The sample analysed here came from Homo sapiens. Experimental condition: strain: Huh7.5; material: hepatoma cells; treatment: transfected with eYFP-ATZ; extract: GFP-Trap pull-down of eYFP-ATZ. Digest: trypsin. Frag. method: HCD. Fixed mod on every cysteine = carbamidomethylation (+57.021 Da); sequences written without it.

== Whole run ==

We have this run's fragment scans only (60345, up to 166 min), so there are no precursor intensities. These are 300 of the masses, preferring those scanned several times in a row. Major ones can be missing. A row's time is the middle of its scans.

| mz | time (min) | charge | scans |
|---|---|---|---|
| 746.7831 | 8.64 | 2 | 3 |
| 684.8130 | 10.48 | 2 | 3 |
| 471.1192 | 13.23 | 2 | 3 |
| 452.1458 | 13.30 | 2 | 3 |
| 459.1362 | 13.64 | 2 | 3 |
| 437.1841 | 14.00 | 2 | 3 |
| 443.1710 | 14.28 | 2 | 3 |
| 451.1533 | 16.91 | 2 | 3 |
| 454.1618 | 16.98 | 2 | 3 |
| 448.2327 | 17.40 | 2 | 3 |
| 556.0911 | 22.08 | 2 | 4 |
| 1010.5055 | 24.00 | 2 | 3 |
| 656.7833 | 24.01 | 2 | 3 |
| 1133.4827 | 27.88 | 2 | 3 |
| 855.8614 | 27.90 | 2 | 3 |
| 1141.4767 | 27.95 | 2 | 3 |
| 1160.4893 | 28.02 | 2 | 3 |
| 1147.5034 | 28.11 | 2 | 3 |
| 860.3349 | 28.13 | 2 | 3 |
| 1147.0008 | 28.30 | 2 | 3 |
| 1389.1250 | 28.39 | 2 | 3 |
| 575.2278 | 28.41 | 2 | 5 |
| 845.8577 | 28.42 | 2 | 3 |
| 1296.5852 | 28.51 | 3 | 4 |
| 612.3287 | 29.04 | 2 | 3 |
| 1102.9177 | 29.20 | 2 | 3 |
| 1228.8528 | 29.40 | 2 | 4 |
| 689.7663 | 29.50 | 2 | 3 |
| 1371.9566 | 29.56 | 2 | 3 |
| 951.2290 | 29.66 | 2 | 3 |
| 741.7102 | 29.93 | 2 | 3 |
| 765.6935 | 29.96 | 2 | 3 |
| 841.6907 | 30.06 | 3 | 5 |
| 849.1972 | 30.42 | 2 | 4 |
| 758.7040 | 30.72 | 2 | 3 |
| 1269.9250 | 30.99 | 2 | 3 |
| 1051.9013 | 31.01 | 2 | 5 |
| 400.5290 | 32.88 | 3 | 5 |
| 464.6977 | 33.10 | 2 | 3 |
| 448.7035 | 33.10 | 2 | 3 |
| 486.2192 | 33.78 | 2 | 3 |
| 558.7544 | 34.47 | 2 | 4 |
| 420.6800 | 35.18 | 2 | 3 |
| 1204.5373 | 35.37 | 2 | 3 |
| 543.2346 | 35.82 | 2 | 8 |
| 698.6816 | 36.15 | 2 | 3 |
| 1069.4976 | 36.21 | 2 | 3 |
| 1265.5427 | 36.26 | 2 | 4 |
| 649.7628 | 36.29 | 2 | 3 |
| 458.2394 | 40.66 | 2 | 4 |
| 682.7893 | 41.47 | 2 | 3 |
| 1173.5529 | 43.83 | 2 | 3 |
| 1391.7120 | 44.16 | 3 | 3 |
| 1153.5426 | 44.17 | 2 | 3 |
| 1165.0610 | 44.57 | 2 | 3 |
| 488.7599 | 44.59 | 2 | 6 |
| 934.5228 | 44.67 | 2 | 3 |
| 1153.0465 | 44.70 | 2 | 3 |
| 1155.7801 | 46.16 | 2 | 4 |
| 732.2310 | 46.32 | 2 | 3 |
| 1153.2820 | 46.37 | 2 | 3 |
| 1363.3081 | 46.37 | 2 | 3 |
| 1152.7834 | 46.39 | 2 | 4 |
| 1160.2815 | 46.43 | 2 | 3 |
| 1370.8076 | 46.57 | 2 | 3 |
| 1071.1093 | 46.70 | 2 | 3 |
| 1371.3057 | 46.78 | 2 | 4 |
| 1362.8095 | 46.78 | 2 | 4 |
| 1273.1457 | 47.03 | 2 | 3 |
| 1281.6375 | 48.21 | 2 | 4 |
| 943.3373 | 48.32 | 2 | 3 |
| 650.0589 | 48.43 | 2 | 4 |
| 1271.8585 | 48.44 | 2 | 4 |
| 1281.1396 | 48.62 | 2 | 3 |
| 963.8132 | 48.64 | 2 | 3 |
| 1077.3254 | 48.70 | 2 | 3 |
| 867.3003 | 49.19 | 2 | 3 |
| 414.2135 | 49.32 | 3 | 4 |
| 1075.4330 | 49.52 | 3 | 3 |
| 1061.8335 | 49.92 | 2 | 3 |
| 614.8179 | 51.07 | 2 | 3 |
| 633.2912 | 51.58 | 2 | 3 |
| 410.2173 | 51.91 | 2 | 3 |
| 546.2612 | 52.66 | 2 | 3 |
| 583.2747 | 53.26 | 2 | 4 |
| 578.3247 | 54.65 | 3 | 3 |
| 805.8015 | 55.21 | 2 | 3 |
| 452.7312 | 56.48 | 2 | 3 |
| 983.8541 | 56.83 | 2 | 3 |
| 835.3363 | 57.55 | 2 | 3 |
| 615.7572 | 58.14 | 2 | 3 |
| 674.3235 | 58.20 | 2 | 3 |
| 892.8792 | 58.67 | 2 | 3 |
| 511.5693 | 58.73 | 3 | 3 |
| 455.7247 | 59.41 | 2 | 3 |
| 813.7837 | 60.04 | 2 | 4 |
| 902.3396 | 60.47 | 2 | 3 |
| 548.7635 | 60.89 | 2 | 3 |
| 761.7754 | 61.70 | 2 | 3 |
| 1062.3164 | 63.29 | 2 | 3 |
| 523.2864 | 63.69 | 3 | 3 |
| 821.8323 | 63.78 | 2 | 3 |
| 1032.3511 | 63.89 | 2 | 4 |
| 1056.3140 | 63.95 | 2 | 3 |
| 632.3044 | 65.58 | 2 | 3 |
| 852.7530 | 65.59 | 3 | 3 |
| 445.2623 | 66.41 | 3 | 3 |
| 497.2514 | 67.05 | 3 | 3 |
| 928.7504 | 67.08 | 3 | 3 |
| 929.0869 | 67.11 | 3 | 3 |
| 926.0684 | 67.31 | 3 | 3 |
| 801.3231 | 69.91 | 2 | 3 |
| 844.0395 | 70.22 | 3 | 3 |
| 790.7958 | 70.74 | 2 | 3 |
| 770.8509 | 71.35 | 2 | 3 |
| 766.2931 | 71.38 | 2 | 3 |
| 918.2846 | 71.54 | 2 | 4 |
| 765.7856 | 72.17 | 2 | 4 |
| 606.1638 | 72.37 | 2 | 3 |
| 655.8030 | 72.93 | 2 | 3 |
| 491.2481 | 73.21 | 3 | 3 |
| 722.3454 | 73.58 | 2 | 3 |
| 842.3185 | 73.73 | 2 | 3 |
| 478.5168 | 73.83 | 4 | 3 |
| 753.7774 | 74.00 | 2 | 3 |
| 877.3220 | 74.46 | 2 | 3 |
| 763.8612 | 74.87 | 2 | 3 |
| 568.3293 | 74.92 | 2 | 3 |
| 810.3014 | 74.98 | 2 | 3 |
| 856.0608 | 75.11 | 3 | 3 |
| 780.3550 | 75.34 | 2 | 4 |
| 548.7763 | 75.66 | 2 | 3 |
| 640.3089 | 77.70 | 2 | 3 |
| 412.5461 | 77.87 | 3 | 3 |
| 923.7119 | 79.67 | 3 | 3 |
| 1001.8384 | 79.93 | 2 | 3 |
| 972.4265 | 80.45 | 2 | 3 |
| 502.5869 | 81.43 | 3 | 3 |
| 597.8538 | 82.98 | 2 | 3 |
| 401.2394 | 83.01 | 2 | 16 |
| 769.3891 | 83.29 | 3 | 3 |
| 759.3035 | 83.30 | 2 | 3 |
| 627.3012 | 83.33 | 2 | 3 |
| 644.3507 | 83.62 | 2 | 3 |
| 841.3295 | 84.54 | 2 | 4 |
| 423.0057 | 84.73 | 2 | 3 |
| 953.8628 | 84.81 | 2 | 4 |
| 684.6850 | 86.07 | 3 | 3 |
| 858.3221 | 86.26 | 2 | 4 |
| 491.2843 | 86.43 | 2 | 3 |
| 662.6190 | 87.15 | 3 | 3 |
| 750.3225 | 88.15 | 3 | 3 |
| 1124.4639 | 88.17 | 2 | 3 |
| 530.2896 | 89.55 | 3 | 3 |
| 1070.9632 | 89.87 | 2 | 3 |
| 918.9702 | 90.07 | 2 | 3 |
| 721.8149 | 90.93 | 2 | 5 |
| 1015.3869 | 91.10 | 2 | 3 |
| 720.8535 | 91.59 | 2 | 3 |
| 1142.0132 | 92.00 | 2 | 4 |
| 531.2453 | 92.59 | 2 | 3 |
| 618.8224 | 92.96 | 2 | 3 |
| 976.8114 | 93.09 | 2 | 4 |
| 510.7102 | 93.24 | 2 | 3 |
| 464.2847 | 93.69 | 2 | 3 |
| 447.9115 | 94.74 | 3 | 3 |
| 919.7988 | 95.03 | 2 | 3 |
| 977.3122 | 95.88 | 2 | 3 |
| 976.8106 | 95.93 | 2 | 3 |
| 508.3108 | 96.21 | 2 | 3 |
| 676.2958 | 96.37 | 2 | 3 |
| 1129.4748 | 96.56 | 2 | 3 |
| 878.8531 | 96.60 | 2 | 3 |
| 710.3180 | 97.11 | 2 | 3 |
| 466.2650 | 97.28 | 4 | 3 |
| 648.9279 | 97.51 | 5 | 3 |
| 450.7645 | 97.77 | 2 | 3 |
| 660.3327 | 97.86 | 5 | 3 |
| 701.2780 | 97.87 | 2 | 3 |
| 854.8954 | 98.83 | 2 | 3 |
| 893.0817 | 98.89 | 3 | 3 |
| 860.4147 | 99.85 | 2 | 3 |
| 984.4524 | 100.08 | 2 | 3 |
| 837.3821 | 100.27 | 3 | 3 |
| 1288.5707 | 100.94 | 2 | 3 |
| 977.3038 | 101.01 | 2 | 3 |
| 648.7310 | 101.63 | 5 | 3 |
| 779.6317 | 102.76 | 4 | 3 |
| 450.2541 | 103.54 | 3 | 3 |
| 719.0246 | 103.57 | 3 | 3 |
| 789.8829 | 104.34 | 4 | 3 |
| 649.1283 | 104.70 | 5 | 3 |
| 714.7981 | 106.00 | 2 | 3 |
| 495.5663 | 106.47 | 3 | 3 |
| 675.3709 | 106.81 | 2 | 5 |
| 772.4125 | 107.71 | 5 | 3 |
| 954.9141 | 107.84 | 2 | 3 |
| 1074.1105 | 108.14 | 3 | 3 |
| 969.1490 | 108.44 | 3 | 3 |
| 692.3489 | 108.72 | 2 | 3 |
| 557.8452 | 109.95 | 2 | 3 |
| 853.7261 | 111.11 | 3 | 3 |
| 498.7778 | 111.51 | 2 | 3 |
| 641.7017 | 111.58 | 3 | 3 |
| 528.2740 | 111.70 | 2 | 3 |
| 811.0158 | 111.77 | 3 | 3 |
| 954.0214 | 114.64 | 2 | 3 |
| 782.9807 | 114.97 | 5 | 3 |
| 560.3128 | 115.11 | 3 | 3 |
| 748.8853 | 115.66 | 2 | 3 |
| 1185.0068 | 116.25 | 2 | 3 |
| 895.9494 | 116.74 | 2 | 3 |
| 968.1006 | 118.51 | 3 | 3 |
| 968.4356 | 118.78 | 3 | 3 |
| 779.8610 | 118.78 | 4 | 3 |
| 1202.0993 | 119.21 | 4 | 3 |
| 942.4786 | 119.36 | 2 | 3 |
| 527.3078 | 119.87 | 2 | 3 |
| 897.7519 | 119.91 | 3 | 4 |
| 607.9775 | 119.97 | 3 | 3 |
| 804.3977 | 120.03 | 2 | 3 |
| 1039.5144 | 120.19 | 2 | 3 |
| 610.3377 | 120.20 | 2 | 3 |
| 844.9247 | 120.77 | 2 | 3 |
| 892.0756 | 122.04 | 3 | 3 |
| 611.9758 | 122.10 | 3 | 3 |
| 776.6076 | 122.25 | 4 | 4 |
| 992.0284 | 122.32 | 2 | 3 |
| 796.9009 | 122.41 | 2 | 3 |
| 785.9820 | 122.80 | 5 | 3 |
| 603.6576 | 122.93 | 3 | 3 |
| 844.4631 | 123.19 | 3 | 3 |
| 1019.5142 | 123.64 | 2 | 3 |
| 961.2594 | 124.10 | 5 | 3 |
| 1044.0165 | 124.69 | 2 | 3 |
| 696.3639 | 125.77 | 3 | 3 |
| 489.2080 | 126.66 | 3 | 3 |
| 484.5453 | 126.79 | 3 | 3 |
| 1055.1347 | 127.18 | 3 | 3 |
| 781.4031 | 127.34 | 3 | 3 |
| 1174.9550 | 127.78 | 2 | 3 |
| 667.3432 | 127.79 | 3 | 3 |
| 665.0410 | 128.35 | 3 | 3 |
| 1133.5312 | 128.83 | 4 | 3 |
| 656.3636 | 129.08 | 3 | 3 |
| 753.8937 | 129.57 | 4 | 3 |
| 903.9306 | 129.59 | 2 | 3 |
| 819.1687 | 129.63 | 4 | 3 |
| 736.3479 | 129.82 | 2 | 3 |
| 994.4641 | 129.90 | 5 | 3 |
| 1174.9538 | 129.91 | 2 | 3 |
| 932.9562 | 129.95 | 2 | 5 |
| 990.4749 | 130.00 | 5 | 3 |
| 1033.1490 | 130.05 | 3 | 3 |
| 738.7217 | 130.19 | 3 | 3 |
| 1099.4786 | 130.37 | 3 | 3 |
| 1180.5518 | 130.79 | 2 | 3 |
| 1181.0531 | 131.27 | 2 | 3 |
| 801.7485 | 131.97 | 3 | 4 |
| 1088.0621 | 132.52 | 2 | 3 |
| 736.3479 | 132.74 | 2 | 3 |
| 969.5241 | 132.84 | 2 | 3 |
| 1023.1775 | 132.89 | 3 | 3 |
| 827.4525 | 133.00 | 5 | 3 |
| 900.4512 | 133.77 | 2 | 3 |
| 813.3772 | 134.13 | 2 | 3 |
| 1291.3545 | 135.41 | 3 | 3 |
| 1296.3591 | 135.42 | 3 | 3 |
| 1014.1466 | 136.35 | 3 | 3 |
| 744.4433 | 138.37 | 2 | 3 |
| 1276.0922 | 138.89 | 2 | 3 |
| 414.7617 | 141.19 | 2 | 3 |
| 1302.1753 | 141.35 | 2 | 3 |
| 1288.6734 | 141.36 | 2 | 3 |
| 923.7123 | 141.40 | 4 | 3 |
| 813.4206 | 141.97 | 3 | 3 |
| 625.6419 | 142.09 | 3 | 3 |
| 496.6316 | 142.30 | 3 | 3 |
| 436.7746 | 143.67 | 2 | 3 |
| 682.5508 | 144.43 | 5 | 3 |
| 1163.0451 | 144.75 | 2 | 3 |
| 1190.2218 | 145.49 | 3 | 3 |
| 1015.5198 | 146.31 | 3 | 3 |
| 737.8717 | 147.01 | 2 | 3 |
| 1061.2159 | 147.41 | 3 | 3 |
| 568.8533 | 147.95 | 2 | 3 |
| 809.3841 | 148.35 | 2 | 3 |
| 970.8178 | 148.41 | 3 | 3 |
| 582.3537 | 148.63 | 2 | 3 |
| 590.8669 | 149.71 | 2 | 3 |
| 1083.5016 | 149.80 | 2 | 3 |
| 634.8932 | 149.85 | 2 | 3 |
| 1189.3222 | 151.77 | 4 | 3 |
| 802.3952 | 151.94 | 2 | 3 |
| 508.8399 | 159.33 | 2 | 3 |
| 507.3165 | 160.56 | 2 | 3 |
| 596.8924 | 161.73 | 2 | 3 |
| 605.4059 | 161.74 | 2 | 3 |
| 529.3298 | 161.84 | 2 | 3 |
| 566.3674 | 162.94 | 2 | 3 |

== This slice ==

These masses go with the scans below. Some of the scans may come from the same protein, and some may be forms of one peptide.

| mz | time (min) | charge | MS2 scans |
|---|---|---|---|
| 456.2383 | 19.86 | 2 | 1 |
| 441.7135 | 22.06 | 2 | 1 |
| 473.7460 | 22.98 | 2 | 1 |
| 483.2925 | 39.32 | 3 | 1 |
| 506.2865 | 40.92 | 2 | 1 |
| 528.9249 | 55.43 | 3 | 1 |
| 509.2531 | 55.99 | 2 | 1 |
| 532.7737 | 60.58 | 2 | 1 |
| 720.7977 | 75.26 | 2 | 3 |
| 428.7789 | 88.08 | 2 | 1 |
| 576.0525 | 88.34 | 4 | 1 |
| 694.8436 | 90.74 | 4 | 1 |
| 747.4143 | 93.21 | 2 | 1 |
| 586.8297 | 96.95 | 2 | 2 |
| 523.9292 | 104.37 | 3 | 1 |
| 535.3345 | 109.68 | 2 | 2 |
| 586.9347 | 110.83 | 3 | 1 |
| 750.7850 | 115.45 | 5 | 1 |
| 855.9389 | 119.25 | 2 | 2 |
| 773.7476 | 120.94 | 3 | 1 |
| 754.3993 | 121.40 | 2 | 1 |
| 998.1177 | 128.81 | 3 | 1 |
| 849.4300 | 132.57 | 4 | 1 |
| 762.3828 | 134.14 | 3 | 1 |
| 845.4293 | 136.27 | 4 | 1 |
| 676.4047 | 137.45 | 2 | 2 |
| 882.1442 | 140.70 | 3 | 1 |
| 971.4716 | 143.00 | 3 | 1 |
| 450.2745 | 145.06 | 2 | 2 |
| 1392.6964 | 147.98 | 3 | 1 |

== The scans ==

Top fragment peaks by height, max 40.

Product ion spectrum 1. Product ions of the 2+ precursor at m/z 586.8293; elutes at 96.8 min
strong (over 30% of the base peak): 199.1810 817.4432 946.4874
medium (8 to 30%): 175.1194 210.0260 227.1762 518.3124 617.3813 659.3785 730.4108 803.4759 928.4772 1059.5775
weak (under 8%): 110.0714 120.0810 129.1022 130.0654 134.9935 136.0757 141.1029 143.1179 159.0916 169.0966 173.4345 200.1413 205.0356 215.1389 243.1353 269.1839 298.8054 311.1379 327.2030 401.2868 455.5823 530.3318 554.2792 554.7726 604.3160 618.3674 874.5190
Peptide call: LIESAEELIR (0.99)
Fragment matches:
175.12 → y1
199.18 → a2
215.14 → int. IE-CO
227.18 → b2
243.14 → int. IE
401.29 → y3
530.33 → y4
659.38 → y5
730.41 → y6
817.44 → y7
928.48 → y8-H2O
946.49 → y8
1059.58 → y9

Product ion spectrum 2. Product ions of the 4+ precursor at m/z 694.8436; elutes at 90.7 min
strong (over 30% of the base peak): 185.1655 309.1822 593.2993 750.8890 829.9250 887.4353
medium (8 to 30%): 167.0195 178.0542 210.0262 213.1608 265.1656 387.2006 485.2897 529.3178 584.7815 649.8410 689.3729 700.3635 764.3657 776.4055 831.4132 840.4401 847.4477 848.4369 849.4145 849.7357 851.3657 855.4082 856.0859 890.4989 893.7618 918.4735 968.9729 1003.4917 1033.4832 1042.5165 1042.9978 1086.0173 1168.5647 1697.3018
Peptide call: VINAAHSFYN(deam)GTTTLPISDEDRTPR (0.99)
Fragment matches:
185.17 → a2
213.16 → b2
265.17 → y4++
387.20 → y6++
529.32 → y4
584.78 → y10-NH3++
593.30 → y10++
649.84 → y11++
700.36 → y12++
750.89 → y13++
829.93 → y15++
840.44 → b8
855.41 → y23+++
887.44 → y16++
968.97 → y17++
1086.02 → y19++
1168.56 → y10-NH3

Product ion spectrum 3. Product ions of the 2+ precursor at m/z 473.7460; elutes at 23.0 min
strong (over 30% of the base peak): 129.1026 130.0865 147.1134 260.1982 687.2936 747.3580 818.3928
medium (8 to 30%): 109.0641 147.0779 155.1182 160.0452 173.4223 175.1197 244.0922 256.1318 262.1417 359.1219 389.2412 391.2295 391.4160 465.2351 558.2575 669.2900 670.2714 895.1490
Peptide call: KANEDELK (0.99)
Fragment matches:
129.10 → y1-H2O
130.09 → y1-NH3
147.11 → y1
244.09 → int. NE
260.20 → y2
359.12 → int. NED
389.24 → y3
465.24 → parent-NH3++
558.26 → b5
669.29 → b6-H2O
670.27 → b6-NH3
687.29 → b6
747.36 → y6
818.39 → y7

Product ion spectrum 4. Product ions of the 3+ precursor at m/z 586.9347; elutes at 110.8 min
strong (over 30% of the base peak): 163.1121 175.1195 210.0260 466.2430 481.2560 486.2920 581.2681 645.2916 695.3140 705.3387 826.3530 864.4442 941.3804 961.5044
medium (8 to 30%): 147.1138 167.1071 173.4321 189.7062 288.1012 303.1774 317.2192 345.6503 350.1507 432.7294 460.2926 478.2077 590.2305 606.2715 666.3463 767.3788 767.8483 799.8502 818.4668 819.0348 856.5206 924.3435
Peptide call: YWQQVIDMNDYQR (0.99)
Fragment matches:
175.12 → y1
303.18 → y2
350.15 → b2
466.24 → y3
478.21 → b3
581.27 → y4
606.27 → b4
695.31 → y5
705.34 → b5
826.35 → y6
924.34 → y7-NH3
941.38 → y7

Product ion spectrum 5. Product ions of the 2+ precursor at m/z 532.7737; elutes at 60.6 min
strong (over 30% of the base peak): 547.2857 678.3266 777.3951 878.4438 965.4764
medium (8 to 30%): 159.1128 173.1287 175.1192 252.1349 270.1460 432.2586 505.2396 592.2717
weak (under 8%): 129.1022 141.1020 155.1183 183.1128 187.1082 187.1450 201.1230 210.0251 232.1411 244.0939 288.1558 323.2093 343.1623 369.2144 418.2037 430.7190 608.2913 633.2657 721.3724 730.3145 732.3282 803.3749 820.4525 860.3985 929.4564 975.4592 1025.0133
Peptide call: VSTVMDTVGR (0.99)
Fragment matches:
159.11 → a2
173.13 → int. TV-CO
175.12 → y1
183.11 → int. TV-H2O
187.11 → b2
201.12 → int. TV
232.14 → y2
270.15 → b3-H2O
288.16 → b3
369.21 → b4-H2O
430.72 → y8-H2O++
432.26 → y4
547.29 → y5
678.33 → y6
777.40 → y7
878.44 → y8
965.48 → y9

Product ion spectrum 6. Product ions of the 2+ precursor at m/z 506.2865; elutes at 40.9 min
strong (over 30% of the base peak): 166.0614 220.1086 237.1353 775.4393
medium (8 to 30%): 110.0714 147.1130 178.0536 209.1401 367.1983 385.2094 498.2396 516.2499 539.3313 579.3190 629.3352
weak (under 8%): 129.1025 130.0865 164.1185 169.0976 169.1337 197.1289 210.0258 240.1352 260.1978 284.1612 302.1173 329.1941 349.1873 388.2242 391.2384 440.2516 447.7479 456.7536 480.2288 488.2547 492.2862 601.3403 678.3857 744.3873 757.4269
Peptide call: VHPVSTMIK (0.99)
Fragment matches:
110.07 → immonium H
129.10 → y1-H2O
130.09 → y1-NH3
147.11 → y1
169.13 → int. PV-CO
197.13 → int. PV
209.14 → a2
237.14 → b2
260.20 → y2
284.16 → int. PVS
385.21 → int. PVST
388.22 → y7++
391.24 → y3
447.75 → y8-H2O++
456.75 → y8++
492.29 → y4
516.25 → int. PVSTM
579.32 → y5
629.34 → int. PVSTMI
678.39 → y6
757.43 → y7-H2O
775.44 → y7

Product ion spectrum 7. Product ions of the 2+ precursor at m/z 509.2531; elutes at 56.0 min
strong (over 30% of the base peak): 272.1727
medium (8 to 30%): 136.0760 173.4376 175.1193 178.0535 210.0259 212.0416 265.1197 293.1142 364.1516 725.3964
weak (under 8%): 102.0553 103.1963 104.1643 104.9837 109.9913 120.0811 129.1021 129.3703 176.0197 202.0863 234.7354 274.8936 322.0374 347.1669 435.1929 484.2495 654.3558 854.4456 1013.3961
Peptide call: YEAAVPDPR (0.99)
Fragment matches:
102.06 → immonium E
136.08 → immonium Y
175.12 → y1
265.12 → a2
272.17 → y2
293.11 → b2
364.15 → b3
435.19 → b4
484.25 → y4
654.36 → y6
725.40 → y7
854.45 → y8

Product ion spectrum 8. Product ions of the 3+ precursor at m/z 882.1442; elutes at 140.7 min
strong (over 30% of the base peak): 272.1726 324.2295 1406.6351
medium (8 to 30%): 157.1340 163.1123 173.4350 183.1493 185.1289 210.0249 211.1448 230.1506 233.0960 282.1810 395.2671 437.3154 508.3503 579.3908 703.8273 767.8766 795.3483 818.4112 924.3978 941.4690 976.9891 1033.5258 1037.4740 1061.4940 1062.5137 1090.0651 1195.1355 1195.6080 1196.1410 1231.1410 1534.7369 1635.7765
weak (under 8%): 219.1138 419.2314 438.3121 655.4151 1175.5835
Peptide call: not identified

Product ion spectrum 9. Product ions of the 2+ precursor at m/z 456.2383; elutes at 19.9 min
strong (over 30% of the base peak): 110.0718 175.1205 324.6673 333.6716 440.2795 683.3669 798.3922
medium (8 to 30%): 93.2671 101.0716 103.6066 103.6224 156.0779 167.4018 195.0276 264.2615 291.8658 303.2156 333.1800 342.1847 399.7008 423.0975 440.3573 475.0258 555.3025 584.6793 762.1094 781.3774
Peptide call: LDQDHKR (0.99)
Fragment matches:
101.07 → immonium Q
110.07 → immonium H
175.12 → y1
303.22 → y2
333.18 → y5-H2O++
333.67 → y5-NH3++
342.18 → y5++
399.70 → y6++
440.28 → y3
555.30 → y4
683.37 → y5
781.38 → y6-NH3
798.39 → y6

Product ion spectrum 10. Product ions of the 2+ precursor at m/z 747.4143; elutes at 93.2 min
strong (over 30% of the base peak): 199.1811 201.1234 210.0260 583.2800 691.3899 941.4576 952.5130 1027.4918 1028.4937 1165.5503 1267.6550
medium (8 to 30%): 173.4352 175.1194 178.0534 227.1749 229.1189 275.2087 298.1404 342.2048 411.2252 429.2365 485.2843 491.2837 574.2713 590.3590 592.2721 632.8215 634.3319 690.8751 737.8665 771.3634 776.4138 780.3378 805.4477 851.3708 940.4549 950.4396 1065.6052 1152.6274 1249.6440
Peptide call: IIDSLFNTVTDKK (0.99)
Fragment matches:
199.18 → a2
201.12 → int. SL
227.17 → b2
229.12 → int. ID
275.21 → y2
342.20 → b3
411.23 → b4-H2O
429.24 → b4
491.28 → y4
590.36 → y5
634.33 → y11++
690.88 → y12++
805.45 → y7
952.51 → y8
1065.61 → y9
1152.63 → y10
1249.64 → y11-H2O
1267.66 → y11

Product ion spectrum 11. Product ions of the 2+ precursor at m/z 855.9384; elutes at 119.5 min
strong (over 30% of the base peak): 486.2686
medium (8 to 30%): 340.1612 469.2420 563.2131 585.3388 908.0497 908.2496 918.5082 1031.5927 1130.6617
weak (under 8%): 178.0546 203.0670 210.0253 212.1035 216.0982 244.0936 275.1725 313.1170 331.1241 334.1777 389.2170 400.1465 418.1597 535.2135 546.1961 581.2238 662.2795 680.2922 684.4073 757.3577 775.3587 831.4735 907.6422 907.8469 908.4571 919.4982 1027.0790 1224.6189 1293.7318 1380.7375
Peptide call: SDQSYVISFVVPNQK (0.99)
Fragment matches:
203.07 → b2
212.10 → int. PN
216.10 → int. QS
244.09 → int. DQ
275.17 → y2
313.12 → b3-H2O
331.12 → b3
334.18 → int. SFV
340.16 → int. PNQ
389.22 → y3
400.15 → b4-H2O
418.16 → b4
469.24 → y4-NH3
486.27 → y4
563.21 → b5-H2O
581.22 → b5
585.34 → y5
662.28 → b6-H2O
680.29 → b6
684.41 → y6
775.36 → b7-H2O
831.47 → y7
918.51 → y8
1031.59 → y9
1130.66 → y10
1293.73 → y11

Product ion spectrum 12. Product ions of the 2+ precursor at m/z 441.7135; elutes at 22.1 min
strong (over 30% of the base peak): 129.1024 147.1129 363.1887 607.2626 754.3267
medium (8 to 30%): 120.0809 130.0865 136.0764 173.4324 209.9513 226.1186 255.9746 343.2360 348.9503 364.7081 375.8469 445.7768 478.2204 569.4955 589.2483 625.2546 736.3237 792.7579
Peptide call: KFEDSEK (0.99)
Fragment matches:
120.08 → immonium F
129.10 → y1-H2O
130.09 → y1-NH3
147.11 → y1
363.19 → y3
478.22 → y4
589.25 → y5-H2O
607.26 → b5
736.32 → b6
754.33 → y6

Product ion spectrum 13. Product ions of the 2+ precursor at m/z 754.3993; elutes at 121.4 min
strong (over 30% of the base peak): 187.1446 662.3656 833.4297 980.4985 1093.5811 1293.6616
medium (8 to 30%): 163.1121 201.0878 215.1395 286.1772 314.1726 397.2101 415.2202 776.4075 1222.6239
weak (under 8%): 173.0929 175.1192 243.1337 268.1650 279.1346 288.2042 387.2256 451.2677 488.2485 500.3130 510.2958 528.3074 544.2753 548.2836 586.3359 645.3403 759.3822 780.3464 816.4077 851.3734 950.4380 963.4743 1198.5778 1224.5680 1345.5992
Peptide call: TIAEIFGNPNYLR (0.99)
Fragment matches:
173.09 → int. AE-CO
175.12 → y1
187.14 → a2
201.09 → int. AE
215.14 → b2
243.13 → int. EI
268.17 → b3-H2O
286.18 → b3
288.20 → y2
314.17 → int. IAE
387.23 → a4
397.21 → b4-H2O
415.22 → b4
451.27 → y3
488.25 → int. PNYL
500.31 → a5
510.30 → b5-H2O
528.31 → b5
548.28 → y4-NH3
645.34 → y5-NH3
662.37 → y5
759.38 → y6-NH3
776.41 → y6
816.41 → y7-NH3
833.43 → y7
963.47 → y8-NH3
980.50 → y8
1093.58 → y9
1222.62 → y10
1293.66 → y11

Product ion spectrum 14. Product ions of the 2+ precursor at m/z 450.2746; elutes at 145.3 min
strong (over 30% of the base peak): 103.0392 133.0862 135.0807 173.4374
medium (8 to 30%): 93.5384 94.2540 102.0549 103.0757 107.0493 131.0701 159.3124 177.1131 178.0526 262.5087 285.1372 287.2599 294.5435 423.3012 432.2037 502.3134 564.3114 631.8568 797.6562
Peptide call: TKAPKQAR (0.55)
Fragment matches:
502.31 → y4

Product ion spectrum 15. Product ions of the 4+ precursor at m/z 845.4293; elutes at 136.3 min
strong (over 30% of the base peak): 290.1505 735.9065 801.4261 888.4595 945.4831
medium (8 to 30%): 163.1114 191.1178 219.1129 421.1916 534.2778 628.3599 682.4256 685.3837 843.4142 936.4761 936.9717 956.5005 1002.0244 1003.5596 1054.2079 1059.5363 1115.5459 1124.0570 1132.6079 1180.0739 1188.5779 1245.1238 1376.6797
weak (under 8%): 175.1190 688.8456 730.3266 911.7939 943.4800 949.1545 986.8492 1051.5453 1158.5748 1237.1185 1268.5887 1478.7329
Peptide call: AFAMIIDKLEEDINSSMTNSTAASRPPVTLR (0.99)
Fragment matches:
175.12 → y1
191.12 → a2
219.11 → b2
290.15 → b3
421.19 → b4
534.28 → b5
628.36 → y12++
682.43 → y6
685.38 → y13++
688.85 → b12++
735.91 → y14++
801.43 → y15++
888.46 → y17++
936.48 → y18-H2O++
936.97 → y18-NH3++
945.48 → y18++
949.15 → y26+++
986.85 → y27+++
1002.02 → y19++
1003.56 → b9
1054.21 → y29+++
1059.54 → y20++
1115.55 → y21-NH3++
1124.06 → y21++
1132.61 → b10
1180.07 → y22-NH3++
1188.58 → y22++
1245.12 → y23++
1376.68 → b12

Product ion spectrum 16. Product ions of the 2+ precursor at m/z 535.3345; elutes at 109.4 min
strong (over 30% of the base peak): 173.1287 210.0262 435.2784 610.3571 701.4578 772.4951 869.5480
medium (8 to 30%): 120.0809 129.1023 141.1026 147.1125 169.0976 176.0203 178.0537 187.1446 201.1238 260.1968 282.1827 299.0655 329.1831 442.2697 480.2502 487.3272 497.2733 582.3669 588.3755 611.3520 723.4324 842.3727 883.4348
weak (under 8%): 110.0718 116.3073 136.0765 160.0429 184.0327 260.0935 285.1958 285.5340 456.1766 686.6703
Peptide call: SLPALTNIIK (0.99)
Fragment matches:
129.10 → y1-H2O
141.10 → int. PA-CO
147.11 → y1
169.10 → int. PA
173.13 → a2
201.12 → b2
260.20 → y2
282.18 → int. LPA
329.18 → int. LTN
435.28 → y8++
442.27 → int. LTNI
487.33 → y4
497.27 → int. PALTN
588.38 → y5
610.36 → int. PALTNI
701.46 → y6
772.50 → y7
869.55 → y8

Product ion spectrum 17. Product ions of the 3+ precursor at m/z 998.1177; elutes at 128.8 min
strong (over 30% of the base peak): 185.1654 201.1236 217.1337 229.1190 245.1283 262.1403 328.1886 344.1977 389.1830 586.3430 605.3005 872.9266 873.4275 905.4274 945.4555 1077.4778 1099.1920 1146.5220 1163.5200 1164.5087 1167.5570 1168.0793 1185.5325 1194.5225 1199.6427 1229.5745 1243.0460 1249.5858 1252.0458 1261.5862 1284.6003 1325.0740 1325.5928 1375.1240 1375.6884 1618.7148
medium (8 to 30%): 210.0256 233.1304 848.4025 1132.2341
Peptide call: not identified

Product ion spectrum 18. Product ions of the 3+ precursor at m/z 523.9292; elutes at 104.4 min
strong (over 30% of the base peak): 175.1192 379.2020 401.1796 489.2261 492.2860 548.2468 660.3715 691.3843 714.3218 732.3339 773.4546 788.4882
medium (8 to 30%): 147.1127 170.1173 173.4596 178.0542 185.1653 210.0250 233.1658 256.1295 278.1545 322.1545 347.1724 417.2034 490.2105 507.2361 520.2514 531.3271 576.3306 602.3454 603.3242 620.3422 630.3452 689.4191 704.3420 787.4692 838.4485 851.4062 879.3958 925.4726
Peptide call: ERDFPSFAQLTMK (0.99)
Fragment matches:
147.11 → y1
278.15 → y2
347.17 → int. FAQ
379.20 → y3
401.18 → b3
492.29 → y4
520.25 → a4
548.25 → b4
603.32 → y5-NH3
620.34 → y5
691.38 → y6
704.34 → a6
714.32 → b6-H2O
732.33 → b6
838.45 → y7
851.41 → a7
879.40 → b7
925.47 → y8

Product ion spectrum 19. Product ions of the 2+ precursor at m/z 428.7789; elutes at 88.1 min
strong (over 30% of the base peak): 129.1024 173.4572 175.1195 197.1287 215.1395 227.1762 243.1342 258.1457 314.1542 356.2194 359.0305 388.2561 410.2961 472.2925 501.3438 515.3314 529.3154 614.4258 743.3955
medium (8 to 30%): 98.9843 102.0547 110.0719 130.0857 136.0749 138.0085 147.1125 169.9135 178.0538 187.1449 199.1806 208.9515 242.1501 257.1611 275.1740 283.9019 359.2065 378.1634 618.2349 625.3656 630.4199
Peptide call: LEILLQK (0.85)
Fragment matches:
102.05 → immonium E
129.10 → y1-H2O
130.09 → y1-NH3
147.11 → y1
215.14 → a2
243.13 → b2
257.16 → y2-H2O
258.15 → y2-NH3
275.17 → y2
356.22 → b3
388.26 → y3
501.34 → y4
614.43 → y5

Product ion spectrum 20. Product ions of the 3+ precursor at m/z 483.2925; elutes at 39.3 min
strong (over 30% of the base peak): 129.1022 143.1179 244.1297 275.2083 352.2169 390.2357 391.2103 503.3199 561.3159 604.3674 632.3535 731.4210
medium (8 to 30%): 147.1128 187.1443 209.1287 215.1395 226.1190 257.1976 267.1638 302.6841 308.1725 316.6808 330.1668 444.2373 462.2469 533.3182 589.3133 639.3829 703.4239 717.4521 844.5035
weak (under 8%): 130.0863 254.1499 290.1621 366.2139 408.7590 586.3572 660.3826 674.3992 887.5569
Peptide call: KLFVQDLTTRVK (0.90)
Fragment matches:
129.10 → y1-H2O
130.09 → y1-NH3
147.11 → y1
330.17 → int. DLT
366.21 → b6++
586.36 → y5-H2O
604.37 → y5
660.38 → y11++
717.45 → y6
731.42 → b6
844.50 → b7

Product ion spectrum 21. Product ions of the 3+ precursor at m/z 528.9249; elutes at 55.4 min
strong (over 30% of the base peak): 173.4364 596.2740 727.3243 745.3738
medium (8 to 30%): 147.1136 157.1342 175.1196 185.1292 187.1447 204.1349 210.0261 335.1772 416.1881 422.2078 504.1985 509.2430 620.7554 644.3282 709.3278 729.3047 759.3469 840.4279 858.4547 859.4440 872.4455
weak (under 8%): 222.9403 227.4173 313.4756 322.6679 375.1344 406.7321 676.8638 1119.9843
Peptide call: LKSEGETIMSSSMGK (0.99)
Fragment matches:
147.11 → y1
204.13 → y2
322.67 → b6++
335.18 → y3
422.21 → y4
509.24 → y5
596.27 → y6
644.33 → b6
727.32 → y7
745.37 → b7
858.45 → b8

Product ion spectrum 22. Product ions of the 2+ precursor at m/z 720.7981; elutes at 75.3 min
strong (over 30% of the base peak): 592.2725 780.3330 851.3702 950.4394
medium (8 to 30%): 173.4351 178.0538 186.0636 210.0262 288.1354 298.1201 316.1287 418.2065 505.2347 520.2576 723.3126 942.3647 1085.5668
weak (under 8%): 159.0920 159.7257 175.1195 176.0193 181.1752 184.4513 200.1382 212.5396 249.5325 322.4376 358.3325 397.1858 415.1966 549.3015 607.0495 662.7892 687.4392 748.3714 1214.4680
Peptide call: none found

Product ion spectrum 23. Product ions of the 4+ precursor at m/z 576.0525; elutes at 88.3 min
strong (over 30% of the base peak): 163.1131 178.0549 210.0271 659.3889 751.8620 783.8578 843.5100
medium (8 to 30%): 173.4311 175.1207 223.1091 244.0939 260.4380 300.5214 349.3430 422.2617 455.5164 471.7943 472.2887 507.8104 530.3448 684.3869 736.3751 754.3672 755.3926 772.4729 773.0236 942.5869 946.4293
Peptide call: VKEFYSYQNEAVAIENIKR (0.90)
Fragment matches:
175.12 → y1
244.09 → int. NE
422.26 → y7++
471.79 → y8++
530.34 → y4
659.39 → y5
736.38 → b6-H2O
772.47 → y6
843.51 → y7
942.59 → y8

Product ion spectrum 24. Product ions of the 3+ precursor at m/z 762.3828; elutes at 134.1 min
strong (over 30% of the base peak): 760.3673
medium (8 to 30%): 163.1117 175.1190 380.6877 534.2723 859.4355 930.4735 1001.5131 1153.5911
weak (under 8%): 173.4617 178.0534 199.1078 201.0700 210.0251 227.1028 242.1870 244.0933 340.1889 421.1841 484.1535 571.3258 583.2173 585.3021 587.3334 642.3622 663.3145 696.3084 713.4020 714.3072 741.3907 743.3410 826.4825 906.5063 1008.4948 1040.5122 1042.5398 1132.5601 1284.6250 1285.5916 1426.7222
Peptide call: unknown

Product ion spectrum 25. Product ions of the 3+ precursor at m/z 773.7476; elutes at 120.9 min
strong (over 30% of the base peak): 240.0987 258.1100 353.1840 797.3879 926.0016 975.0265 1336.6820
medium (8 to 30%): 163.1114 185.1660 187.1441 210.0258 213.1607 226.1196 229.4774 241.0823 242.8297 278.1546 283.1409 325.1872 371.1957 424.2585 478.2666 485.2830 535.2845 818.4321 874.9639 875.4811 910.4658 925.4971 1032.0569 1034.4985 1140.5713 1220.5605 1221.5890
Peptide call: EQIVTIGNKPVETIGFDSIMK (0.99)
Fragment matches:
185.17 → int. IV-CO
213.16 → int. IV
240.10 → b2-H2O
241.08 → b2-NH3
258.11 → b2
278.15 → y2
353.18 → b3-H2O
371.20 → b3
478.27 → y4
797.39 → y7
818.43 → y15++
874.96 → y16++
910.47 → y8
925.50 → y17++
926.00 → y17++ 13C
975.03 → y18++
1140.57 → y10
1336.68 → y12

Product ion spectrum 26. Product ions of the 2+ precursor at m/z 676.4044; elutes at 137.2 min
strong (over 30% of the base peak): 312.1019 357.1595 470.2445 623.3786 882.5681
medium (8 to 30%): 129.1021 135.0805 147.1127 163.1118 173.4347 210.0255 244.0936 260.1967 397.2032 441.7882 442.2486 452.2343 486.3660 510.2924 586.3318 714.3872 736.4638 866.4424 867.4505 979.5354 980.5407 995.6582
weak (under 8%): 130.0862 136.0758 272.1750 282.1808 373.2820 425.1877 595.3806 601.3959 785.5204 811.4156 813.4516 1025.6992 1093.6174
Peptide call: CK(cr)IPALDLLIK (0.90)
Fragment matches:
129.10 → y1-H2O
130.09 → y1-NH3
147.11 → y1
260.20 → y2
282.18 → int. IPA
357.16 → b2
373.28 → y3
441.79 → y8++
442.25 → a3
452.23 → b3-H2O
470.24 → b3
486.37 → y4
510.29 → int. PALDL
601.40 → y5
623.38 → int. PALDLL
785.52 → y7
866.44 → b7
867.45 → b7 13C
882.57 → y8
979.54 → b8
980.54 → b8 13C
995.66 → y9

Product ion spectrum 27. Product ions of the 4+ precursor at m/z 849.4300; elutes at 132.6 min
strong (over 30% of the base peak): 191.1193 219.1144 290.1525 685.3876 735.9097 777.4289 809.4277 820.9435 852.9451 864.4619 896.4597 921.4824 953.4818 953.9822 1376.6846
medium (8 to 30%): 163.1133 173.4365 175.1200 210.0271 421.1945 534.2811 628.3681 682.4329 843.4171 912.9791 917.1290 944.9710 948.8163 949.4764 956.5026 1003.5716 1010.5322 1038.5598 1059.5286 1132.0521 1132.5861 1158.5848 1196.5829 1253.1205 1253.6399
Relative to scan 15, the neutral mass is about 16.00 Da heavier. Recurring here: that scan's b5, b9, b12, y1, y6, y12++, y13++ and y14++. Shifted by that mass, divided by the ion's charge: scan 15's y15++ to 809.43, y17++ to 896.46, y18++ to 953.48, y21++ to 1132.05, y22++ to 1196.58.
Peptide call: AFAMIIDKLEEDINSSM(ox)TNSTAASRPPVTLR (0.99)
Fragment matches:
175.12 → y1
191.12 → a2
219.11 → b2
290.15 → b3
421.19 → b4
534.28 → b5
628.37 → y12++
682.43 → y6
685.39 → y13++
735.91 → y14++
777.43 → y15-CH4SO++
809.43 → y15++
820.94 → y16-CH4SO++
852.95 → y16++
864.46 → y17-CH4SO++
896.46 → y17++
921.48 → y18-CH4SO++
944.97 → y18-NH3++
953.48 → y18++
953.98 → y18++ 13C
1003.57 → b9
1132.05 → y21++
1196.58 → y22++
1253.12 → y23++
1376.68 → b12

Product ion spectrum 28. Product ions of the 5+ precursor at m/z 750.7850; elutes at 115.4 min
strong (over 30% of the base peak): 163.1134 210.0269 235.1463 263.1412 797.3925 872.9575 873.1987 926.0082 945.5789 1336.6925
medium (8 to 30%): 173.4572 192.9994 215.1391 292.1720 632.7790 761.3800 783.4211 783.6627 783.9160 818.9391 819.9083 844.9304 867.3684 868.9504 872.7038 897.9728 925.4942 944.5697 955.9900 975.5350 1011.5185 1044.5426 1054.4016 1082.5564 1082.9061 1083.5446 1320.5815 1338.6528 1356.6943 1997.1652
Compared with scan 25, the neutral mass is about 1430.67 Da heavier. Recurring here: scan 25's y7, y12 and y17++.
Peptide call: YVLEDGPEEDRKEQIVTIGNKPVETIGFDSIMK (0.60)
Fragment matches:
235.15 → a2
263.14 → b2
797.39 → y7
925.49 → y17++
1011.52 → y9
1082.56 → y29+++
1336.69 → y12

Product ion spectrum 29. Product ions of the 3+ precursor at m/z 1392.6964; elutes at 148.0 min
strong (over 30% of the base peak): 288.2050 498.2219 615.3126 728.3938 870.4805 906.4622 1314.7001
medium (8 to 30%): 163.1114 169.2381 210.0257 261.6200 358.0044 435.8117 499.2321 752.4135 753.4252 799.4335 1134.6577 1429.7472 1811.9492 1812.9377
Peptide call: GILEEPLPSTSSEEEDPLAGISLPEGVDPSFLAALPDDIR (0.60)
Fragment matches:
288.21 → y2
498.22 → int. PEGVD
615.31 → y5
728.39 → y6
752.41 → b7
799.43 → y7
870.48 → y8
906.46 → y17++
1314.70 → y12
1429.75 → y13
1811.95 → y17
1812.94 → y17 13C

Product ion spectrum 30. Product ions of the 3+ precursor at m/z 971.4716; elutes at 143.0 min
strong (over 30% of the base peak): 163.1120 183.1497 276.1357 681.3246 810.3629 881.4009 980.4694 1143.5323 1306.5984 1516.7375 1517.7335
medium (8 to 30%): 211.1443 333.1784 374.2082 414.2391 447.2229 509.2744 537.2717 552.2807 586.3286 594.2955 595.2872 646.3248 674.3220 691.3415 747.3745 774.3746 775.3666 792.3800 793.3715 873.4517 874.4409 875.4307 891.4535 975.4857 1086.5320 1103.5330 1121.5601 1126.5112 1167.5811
Peptide call: TAIQNYTVTEFQPLYYVAESFNDAK (0.99)
Fragment matches:
183.15 → int. PL-CO
211.14 → int. PL
276.14 → int. FQ
333.18 → y3
374.21 → int. PLY
414.24 → b4
447.22 → y4
537.27 → int. PLYY
594.30 → y5
674.32 → b6-NH3
681.32 → y6
691.34 → b6
774.37 → b7-H2O
775.37 → b7-NH3
792.38 → b7
810.36 → y7
873.45 → b8-H2O
874.44 → b8-NH3
881.40 → y8
891.45 → b8
975.49 → b9-NH3
980.47 → y9
1103.53 → b10-H2O
1121.56 → b10
1126.51 → y10-NH3
1143.53 → y10
1306.60 → y11
1516.74 → y13
1517.73 → y13 13C

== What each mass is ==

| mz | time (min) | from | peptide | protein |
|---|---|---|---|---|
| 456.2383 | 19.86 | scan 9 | LDQDHKR | DNAJC3 |
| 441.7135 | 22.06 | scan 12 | KFEDSEK | SRPRA |
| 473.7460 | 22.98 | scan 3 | KANEDELK | PSMD6 |
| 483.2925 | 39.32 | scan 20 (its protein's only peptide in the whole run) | KLFVQDLTTRVK | KIF5C (rests on one peptide) |
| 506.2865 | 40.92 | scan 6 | VHPVSTMIK | LDHA |
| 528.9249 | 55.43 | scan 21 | LKSEGETIMSSSMGK | ARCN1 |
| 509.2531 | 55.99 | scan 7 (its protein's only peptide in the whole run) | YEAAVPDPR | B4GAT1 (rests on one peptide) |
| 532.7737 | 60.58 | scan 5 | VSTVMDTVGR | ACAD9 |
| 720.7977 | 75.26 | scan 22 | unknown | - |
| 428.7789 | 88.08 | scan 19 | LEILLQK | LGB of Bos taurus (or a close relative), a contaminant |
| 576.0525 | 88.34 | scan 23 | VKEFYSYQNEAVAIENIKR | MTTP |
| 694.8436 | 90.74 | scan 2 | VINAAHSFYN(deam)GTTTLPISDEDRTPR | GMPS |
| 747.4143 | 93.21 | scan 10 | IIDSLFNTVTDKK | UGDH |
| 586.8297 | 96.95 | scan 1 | LIESAEELIR | DNAJC3 |
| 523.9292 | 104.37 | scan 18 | ERDFPSFAQLTMK | MVD |
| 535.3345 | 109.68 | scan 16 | SLPALTNIIK | PAH |
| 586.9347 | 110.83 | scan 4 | YWQQVIDMNDYQR | UGDH |
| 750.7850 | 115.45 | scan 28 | YVLEDGPEEDRKEQIVTIGNKPVETIGFDSIMK (uncertain) | TBCE, if the peptide is right |
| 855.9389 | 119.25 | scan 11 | SDQSYVISFVVPNQK | ACSL4 |
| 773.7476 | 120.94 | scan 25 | EQIVTIGNKPVETIGFDSIMK | TBCE |
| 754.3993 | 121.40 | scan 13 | TIAEIFGNPNYLR | PSMD5 |
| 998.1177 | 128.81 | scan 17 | unknown | - |
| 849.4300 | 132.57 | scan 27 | AFAMIIDKLEEDINSSM(ox)TNSTAASRPPVTLR | PCBP1 |
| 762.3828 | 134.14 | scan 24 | unknown | - |
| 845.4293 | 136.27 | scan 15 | AFAMIIDKLEEDINSSMTNSTAASRPPVTLR | PCBP1 |
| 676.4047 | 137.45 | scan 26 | CK(cr)IPALDLLIK | PRKDC |
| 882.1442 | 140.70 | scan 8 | unknown | - |
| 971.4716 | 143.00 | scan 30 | TAIQNYTVTEFQPLYYVAESFNDAK | PAH |
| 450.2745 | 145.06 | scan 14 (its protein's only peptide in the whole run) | TKAPKQAR (uncertain) | C20orf144, if the peptide is right (rests on one peptide) |
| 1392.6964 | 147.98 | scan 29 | GILEEPLPSTSSEEEDPLAGISLPEGVDPSFLAALPDDIR (uncertain) | HUWE1, if the peptide is right |

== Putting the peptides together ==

- Scans 1 and 9: 2 peptides of DnaJ homolog subfamily C member 3 (DNAJC3, Q13217). These scans cover residues 251-257 and 271-280 of its 504 residues.
- Scans 4 and 10: 2 peptides of UDP-glucose 6-dehydrogenase (UGDH, O60701). These scans cover residues 299-311 and 318-330 of its 494 residues.
- Scans 16 and 30: 2 peptides of Phenylalanine-4-hydroxylase (PAH, P00439). These scans cover residues 87-96 and 372-396 of its 452 residues.